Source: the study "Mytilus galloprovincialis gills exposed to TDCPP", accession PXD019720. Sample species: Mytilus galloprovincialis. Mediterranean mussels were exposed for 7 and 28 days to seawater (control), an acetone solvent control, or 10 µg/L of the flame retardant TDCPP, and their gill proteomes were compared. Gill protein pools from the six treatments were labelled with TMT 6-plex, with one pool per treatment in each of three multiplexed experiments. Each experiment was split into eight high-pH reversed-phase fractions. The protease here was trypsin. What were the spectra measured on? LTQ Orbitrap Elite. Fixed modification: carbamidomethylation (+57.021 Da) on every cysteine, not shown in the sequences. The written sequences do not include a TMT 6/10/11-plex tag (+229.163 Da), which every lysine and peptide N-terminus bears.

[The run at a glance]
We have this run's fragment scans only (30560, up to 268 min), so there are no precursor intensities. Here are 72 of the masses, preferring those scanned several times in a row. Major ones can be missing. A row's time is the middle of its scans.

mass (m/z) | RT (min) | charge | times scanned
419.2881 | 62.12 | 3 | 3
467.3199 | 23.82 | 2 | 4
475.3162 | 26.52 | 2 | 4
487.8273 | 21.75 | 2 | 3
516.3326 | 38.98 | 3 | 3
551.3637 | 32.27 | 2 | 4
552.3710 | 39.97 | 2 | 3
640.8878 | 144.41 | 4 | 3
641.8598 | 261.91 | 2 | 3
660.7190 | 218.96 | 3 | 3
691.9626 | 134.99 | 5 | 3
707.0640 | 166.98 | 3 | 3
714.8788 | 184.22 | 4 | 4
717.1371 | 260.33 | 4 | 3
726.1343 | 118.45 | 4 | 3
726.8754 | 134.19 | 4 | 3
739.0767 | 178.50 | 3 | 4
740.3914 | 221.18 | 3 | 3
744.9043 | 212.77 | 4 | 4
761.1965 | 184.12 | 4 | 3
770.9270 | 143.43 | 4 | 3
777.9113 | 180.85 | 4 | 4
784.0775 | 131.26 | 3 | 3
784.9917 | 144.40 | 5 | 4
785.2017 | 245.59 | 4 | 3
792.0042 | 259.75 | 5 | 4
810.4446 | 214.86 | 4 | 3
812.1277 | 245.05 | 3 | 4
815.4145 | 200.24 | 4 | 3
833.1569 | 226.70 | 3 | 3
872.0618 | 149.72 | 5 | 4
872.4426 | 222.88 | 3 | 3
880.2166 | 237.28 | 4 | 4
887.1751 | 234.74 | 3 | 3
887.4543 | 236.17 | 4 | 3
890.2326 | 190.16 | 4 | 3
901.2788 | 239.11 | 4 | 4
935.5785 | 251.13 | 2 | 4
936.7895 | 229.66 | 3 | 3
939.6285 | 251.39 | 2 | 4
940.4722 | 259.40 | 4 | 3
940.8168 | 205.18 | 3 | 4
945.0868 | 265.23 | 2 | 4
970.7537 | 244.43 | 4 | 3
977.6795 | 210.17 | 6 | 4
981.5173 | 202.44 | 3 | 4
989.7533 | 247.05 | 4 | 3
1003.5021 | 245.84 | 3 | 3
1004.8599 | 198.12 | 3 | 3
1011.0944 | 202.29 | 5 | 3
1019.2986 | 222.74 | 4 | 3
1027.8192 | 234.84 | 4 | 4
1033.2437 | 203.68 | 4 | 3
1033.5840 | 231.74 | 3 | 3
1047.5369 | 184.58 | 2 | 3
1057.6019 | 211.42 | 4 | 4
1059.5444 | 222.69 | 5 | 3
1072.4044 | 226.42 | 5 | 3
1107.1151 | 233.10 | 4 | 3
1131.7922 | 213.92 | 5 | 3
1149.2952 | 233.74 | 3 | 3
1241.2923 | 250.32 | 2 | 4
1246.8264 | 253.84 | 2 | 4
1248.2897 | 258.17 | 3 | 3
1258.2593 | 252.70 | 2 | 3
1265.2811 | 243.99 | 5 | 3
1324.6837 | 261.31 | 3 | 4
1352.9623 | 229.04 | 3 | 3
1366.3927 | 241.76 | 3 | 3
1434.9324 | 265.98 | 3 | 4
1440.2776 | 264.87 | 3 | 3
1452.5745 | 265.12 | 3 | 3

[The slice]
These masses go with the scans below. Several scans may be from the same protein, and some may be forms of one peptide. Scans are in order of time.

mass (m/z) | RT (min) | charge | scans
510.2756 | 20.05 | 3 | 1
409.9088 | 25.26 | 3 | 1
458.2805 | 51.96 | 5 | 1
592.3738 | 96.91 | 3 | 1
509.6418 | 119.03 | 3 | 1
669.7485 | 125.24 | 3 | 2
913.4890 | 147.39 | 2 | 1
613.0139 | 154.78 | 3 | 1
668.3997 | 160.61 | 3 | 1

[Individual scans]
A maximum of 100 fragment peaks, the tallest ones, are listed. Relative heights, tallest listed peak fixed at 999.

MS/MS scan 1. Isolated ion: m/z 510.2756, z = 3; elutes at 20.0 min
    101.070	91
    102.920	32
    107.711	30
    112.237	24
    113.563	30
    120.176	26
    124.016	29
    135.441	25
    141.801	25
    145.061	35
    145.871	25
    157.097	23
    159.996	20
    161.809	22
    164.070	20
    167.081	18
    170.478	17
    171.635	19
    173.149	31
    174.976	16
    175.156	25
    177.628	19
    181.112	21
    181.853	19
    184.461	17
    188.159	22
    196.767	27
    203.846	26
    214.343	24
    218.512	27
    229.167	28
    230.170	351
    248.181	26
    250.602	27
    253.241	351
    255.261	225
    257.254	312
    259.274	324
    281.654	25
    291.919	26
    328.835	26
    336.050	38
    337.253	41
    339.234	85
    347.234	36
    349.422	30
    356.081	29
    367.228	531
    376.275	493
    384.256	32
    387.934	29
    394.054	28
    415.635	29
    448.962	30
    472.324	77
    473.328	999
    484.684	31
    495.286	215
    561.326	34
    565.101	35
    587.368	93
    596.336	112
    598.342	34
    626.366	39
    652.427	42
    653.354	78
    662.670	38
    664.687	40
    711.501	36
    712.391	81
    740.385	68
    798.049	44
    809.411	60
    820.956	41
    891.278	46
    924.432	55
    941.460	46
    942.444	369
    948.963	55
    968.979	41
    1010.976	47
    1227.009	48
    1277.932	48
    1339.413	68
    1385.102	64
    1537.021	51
Putative peptide: HQTGSSDNPK [99%]
Source protein: Cilia- and flagella-associated protein 54 (MGAL_10B075057, A0A8B6BSB9)
Peak labels:
mz,ion
376.275,y1 +K
473.328,y2 +P
587.368,y3 +N
367.228,b1 +H
495.286,b2 +Q
596.336,b3 +T
653.354,b4 +G
740.385,b5 +S
942.444,b7 +SD
809.411,b6-H2O
924.432,b7-H2O
339.234,a1
712.391,a5
145.061,int. GS
101.070,Q immonium
230.170,intact tag

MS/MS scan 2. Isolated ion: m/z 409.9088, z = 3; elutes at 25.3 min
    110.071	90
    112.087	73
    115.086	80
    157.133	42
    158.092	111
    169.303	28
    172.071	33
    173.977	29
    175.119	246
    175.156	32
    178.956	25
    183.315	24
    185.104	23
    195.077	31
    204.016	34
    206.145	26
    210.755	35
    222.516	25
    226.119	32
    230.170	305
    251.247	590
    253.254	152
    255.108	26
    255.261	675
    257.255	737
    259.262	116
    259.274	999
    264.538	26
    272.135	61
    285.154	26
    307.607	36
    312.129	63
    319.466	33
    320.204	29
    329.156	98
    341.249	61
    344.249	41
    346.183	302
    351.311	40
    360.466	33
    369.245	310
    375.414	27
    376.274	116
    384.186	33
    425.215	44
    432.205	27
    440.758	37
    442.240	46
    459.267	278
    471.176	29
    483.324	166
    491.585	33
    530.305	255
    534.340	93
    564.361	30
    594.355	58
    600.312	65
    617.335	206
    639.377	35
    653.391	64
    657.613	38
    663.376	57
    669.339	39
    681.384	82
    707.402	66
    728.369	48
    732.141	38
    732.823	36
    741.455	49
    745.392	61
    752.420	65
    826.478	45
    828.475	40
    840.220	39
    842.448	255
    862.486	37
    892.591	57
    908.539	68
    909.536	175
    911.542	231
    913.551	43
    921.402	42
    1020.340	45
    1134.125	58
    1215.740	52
Putative peptide: RPQSALGNR [99%]
Source protein: Kinesin-like protein (MGAL_10B027677, A0A8B6C7C5)
Peak labels:
mz,ion
175.119,y1 +R
346.183,y3 +GN
459.267,y4 +L
530.305,y5 +A
617.335,y6 +S
745.392,y7 +Q
842.448,y8 +P
483.324,b2 +RP
158.092,y1-NH3
272.135,y2-NH3
329.156,y3-NH3
442.240,y4-NH3
600.312,y6-NH3
728.369,y7-NH3
594.355,b3-NH3
681.384,b4-NH3
752.420,b5-NH3
285.154,int. LGN
384.186,int. PQSA
112.087,R-NH3 immonium
230.170,intact tag

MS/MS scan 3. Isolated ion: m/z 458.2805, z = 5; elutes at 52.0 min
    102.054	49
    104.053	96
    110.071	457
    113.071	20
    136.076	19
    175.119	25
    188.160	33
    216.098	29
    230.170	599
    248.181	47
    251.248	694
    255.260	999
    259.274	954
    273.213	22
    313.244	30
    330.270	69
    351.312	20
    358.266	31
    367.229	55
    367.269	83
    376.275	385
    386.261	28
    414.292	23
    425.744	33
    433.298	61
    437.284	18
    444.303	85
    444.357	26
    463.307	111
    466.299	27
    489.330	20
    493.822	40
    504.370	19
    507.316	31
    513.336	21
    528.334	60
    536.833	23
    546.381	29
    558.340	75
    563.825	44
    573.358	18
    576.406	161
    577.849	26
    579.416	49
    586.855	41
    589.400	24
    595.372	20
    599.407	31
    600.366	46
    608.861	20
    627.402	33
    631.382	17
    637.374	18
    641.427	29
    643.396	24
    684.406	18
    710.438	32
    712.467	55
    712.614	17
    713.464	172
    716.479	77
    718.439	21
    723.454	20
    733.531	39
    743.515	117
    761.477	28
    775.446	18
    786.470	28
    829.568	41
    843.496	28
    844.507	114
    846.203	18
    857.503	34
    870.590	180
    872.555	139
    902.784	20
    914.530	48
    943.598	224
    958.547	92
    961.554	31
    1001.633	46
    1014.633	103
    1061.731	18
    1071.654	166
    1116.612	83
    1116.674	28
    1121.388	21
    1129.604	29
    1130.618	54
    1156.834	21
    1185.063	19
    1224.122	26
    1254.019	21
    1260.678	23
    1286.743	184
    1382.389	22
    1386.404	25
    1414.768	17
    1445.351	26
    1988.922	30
Putative peptide: GKVEAAGTNMHKK [99%]
Source protein: Uncharacterized protein (MGAL_10B031804, A0A8B6GH04)
Peak labels:
mz,ion
376.275,y1 +K
733.531,y2 +K
367.269,y2^2
870.590,y3 +H
1001.633,y4 +M
558.340,y5^2 +N
608.861,y6^2 +T
637.374,y7^2 +G
743.515,b3 +GKV
872.555,b4 +E
943.598,b5 +A
1014.633,b6 +A
1071.654,b7 +G
586.855,b8^2 +T
1286.743,b9 +N
358.266,y1-H2O
577.849,b8-H2O^2
102.054,E immonium
104.053,M immonium
110.071,H immonium
230.170,intact tag

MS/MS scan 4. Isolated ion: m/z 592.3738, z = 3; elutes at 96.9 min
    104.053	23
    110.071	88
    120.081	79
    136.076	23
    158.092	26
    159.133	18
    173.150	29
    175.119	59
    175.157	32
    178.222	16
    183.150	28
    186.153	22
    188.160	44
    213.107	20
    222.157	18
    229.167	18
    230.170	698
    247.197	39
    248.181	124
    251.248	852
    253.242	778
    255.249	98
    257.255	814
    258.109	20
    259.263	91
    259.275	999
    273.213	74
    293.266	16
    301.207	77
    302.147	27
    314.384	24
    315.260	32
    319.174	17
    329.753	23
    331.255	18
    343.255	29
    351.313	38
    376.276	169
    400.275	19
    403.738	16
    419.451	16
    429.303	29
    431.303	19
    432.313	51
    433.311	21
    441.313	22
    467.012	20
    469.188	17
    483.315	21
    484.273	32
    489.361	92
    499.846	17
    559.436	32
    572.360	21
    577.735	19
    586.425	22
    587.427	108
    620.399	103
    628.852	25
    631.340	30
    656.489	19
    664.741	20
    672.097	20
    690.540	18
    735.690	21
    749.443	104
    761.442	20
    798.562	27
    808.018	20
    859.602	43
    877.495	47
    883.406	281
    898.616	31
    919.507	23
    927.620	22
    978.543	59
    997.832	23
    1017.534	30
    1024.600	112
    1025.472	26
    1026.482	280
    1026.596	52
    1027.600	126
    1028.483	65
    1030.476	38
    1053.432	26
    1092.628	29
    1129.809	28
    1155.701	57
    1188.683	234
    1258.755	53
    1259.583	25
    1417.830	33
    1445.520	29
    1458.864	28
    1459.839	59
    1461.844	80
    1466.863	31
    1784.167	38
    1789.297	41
Putative peptide: KPLTQEMIK [90%]
Source protein: Cilia- and flagella-associated protein 54 (MGAL_10B075057, A0A8B6BSB9)
Peak labels:
mz,ion
376.276,y1 +K
489.361,y2 +I
620.399,y3 +M
749.443,y4 +E
877.495,y5 +Q
978.543,y6 +T
1188.683,y8 +PL
587.427,b1 +K
898.616,b4 +PLT
1155.701,b6 +QE
559.436,a1
656.489,a2
104.053,M immonium
230.170,intact tag

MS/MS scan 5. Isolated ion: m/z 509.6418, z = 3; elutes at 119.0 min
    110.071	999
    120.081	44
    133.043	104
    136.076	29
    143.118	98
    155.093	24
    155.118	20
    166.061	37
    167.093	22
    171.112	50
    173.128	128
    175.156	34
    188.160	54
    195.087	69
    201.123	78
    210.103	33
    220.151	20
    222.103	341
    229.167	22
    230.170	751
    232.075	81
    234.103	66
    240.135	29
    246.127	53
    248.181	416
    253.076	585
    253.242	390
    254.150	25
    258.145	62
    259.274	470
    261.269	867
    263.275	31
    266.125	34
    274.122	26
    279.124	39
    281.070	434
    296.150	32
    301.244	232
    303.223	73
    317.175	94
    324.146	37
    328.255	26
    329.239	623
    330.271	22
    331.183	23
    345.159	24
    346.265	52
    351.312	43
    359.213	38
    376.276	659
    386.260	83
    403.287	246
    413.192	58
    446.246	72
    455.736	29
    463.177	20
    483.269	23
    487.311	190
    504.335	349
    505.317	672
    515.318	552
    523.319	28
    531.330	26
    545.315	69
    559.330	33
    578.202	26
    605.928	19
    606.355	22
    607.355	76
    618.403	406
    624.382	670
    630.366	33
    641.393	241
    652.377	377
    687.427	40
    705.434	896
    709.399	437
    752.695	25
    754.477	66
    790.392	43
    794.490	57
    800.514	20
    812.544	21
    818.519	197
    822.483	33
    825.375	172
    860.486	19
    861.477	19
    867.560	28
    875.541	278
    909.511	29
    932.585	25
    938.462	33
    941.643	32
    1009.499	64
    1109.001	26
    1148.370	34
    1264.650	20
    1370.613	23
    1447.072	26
Putative peptide: VWHGLSLEK [99%]
Source protein: Neuronal alpha-2 acetylcholine receptor subunit (AM593_02449, A0A3R5Q3C2)
Peak labels:
mz,ion
376.276,y1 +K
505.317,y2 +E
618.403,y3 +L
705.434,y4 +S
818.519,y5 +L
875.541,y6 +G
329.239,b1 +V
515.318,b2 +W
652.377,b3 +H
709.399,b4 +G
822.483,b5 +L
909.511,b6 +S
487.311,y2-H2O
687.427,y4-H2O
800.514,y5-H2O
301.244,a1
624.382,a3
794.490,a5
143.118,int. GL-CO
167.093,int. HG-CO
171.112,int. GL
173.128,int. LS-CO
195.087,int. HG
201.123,int. LS
240.135,int. GLS-H2O
258.145,int. GLS
296.150,int. WH-CO
324.146,int. WH
110.071,H immonium
230.170,intact tag

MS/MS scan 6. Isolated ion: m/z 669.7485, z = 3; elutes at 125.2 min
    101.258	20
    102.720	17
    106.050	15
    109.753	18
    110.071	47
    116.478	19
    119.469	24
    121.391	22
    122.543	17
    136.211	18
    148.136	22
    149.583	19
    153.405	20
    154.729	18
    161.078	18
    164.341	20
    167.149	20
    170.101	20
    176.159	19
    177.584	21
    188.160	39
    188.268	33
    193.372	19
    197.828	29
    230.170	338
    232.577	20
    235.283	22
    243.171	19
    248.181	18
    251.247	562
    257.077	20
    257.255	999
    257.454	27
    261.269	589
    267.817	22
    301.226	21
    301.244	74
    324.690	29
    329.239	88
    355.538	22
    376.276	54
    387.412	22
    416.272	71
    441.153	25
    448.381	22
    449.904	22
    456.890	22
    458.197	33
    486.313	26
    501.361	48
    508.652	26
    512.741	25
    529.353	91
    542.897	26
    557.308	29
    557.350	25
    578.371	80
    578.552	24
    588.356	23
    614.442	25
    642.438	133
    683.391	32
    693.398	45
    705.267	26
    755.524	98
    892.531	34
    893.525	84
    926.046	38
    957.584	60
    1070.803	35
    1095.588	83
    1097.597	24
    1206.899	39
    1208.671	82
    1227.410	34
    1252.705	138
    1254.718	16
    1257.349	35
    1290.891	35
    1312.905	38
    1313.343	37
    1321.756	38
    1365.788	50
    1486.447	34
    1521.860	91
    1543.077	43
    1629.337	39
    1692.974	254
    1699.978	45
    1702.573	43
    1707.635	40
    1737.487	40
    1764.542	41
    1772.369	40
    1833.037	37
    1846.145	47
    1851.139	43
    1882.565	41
Putative peptide: VSLILSDKDTTK [99%]
Source protein: protein-glutamine gamma-glutamyltransferase (AM593_04064, A0A3L5TTZ8)
Peak labels:
mz,ion
376.276,y1 +K
578.371,y3 +TT
693.398,y4 +D
1252.705,y7 +SDK
1365.788,y8 +L
329.239,b1 +V
416.272,b2 +S
529.353,b3 +L
642.438,b4 +I
755.524,b5 +L
957.584,b7 +SD
301.244,a1
501.361,a3
614.442,a4
230.170,intact tag

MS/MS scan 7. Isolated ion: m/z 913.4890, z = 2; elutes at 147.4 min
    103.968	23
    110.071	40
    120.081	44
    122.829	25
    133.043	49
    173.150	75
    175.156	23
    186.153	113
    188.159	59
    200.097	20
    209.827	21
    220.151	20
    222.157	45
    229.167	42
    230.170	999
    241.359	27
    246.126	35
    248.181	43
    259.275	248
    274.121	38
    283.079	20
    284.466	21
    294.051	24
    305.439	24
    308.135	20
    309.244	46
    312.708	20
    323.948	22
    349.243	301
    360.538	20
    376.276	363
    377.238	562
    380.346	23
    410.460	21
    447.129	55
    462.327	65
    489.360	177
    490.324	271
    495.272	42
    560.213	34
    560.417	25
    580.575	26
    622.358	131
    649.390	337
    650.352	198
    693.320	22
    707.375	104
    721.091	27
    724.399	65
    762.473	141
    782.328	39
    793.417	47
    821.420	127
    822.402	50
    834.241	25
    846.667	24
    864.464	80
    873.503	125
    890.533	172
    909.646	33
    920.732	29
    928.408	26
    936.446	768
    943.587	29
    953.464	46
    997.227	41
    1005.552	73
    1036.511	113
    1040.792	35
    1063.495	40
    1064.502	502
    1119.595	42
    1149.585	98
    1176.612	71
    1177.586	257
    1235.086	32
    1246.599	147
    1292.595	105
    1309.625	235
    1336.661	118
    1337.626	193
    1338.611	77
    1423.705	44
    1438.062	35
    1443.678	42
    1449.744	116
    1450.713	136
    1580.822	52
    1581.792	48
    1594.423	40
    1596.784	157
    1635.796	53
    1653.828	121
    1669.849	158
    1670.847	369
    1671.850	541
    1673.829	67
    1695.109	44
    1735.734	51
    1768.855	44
Putative peptide: FLCGNDQLCIK [99%]
Source protein: Uncharacterized protein (MGAL_10B031804, A0A8B6GH04)
Peak labels:
mz,ion
376.276,y1 +K
489.360,y2 +I
649.390,y3 +C
762.473,y4 +L
890.533,y5 +Q
1005.552,y6 +D
1119.595,y7 +N
1176.612,y8 +G
1336.661,y9 +C
1449.744,y10 +L
377.238,b1 +F
490.324,b2 +L
650.352,b3 +C
707.375,b4 +G
821.420,b5 +N
936.446,b6 +D
1064.502,b7 +Q
1177.586,b8 +L
1337.626,b9 +C
1450.713,b10 +I
873.503,y5-NH3
349.243,a1
462.327,a2
622.358,a3
793.417,a5
1036.511,a7
1149.585,a8
1309.625,a9
246.126,int. LC-CO
274.121,int. LC
447.129,int. CGND
120.081,F immonium
133.043,C(cam) immonium
230.170,intact tag

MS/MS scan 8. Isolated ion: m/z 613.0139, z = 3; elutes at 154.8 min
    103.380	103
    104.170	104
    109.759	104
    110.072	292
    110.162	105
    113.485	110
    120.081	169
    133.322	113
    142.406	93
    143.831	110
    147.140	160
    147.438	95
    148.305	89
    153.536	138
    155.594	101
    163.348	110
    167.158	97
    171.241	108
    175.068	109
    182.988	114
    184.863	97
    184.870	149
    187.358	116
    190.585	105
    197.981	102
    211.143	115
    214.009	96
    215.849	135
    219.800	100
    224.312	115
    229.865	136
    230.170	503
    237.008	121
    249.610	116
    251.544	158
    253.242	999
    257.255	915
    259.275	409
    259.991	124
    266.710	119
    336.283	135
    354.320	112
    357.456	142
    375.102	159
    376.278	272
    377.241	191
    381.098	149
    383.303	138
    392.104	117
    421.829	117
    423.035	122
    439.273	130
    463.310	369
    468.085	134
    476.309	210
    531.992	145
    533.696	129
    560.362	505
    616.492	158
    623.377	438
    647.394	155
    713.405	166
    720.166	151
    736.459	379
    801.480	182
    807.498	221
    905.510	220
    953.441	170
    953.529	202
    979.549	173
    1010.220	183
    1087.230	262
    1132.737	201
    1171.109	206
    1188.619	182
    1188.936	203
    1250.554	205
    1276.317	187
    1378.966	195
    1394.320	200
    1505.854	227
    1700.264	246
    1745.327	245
Putative peptide: FVFLAGDNPSPSK [99%]
Source protein: protein-glutamine gamma-glutamyltransferase (AM593_04064, A0A3L5TTZ8)
Peak labels:
mz,ion
376.278,y1 +K
463.310,y2 +S
560.362,y3 +P
647.394,y4 +S
377.241,b1 +F
476.309,b2 +V
623.377,b3 +F
736.459,b4 +L
807.498,b5 +A
979.549,b7 +GD
120.081,F immonium
230.170,intact tag

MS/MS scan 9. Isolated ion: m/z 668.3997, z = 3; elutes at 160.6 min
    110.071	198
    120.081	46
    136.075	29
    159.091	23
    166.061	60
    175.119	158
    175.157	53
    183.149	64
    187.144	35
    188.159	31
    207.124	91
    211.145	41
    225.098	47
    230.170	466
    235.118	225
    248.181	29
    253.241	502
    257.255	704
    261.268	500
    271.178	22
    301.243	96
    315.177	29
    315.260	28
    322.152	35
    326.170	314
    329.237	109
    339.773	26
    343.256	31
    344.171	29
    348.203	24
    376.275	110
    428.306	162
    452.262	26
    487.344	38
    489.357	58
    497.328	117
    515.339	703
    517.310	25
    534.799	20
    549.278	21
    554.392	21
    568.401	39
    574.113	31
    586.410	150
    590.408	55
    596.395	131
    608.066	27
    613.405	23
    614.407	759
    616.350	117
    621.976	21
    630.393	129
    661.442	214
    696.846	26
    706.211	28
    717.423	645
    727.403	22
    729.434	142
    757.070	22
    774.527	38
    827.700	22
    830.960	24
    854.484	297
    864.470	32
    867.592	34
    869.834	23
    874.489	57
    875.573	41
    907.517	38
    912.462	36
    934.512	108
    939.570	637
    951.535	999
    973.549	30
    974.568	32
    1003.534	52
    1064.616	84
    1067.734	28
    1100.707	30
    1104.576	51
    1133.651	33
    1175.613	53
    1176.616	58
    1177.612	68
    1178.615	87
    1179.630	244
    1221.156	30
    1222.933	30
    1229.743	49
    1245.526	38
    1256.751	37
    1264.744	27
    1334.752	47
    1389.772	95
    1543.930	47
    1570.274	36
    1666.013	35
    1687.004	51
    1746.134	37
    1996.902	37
Putative peptide: VVSVPLDIPHSLQTLR [99%]
Source protein: Cilia- and flagella-associated protein 54 (MGAL_10B075057, A0A8B6BSB9)
Peak labels:
mz,ion
175.119,y1 +R
517.310,y4 +QTL
630.393,y5 +L
717.423,y6 +S
854.484,y7 +H
951.535,y8 +P
1064.616,y9 +I
1389.772,y12 +PLD
329.237,b1 +V
428.306,b2 +V
515.339,b3 +S
614.407,b4 +V
939.570,b7 +PLD
271.178,y2-NH3
934.512,y8-NH3
497.328,b3-H2O
596.395,b4-H2O
301.243,a1
487.344,a3
586.410,a4
183.149,int. PL-CO
207.124,int. PH-CO
211.145,int. PL
225.098,int. HS
235.118,int. PH
322.152,int. PHS
326.170,int. PLD
348.203,int. IPH
110.071,H immonium
230.170,intact tag

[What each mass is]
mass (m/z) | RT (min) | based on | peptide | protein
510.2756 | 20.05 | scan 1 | HQTGSSDNPK | Cilia- and flagella-associated protein 54 (A0A8B6BSB9)
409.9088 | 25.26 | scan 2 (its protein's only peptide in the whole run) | RPQSALGNR | Kinesin-like protein (A0A8B6C7C5) (rests on one peptide)
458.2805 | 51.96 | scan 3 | GKVEAAGTNMHKK | Uncharacterized protein (A0A8B6GH04)
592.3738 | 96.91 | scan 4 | KPLTQEMIK | Cilia- and flagella-associated protein 54 (A0A8B6BSB9)
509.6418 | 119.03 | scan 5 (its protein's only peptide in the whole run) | VWHGLSLEK | Neuronal alpha-2 acetylcholine receptor subunit (A0A3R5Q3C2) (rests on one peptide)
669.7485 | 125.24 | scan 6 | VSLILSDKDTTK | protein-glutamine gamma-glutamyltransferase (A0A3L5TTZ8)
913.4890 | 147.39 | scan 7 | FLCGNDQLCIK | Uncharacterized protein (A0A8B6GH04)
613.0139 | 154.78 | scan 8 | FVFLAGDNPSPSK | protein-glutamine gamma-glutamyltransferase (A0A3L5TTZ8)
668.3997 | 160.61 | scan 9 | VVSVPLDIPHSLQTLR | Cilia- and flagella-associated protein 54 (A0A8B6BSB9)

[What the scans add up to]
- Scans 1, 4 and 9: 3 peptides of Cilia- and flagella-associated protein 54 (MGAL_10B075057, A0A8B6BSB9). These scans cover residues 566-575, 1907-1922 and 2399-2407 of its 2968 residues.
- Scans 3 and 7: 2 peptides of Uncharacterized protein (MGAL_10B031804, A0A8B6GH04). These scans cover residues 60-70 and 122-134 of its 158 residues.
- Scans 6 and 8: 2 peptides of protein-glutamine gamma-glutamyltransferase (AM593_04064, A0A3L5TTZ8). These scans cover residues 129-141 and 145-156 of its 546 residues.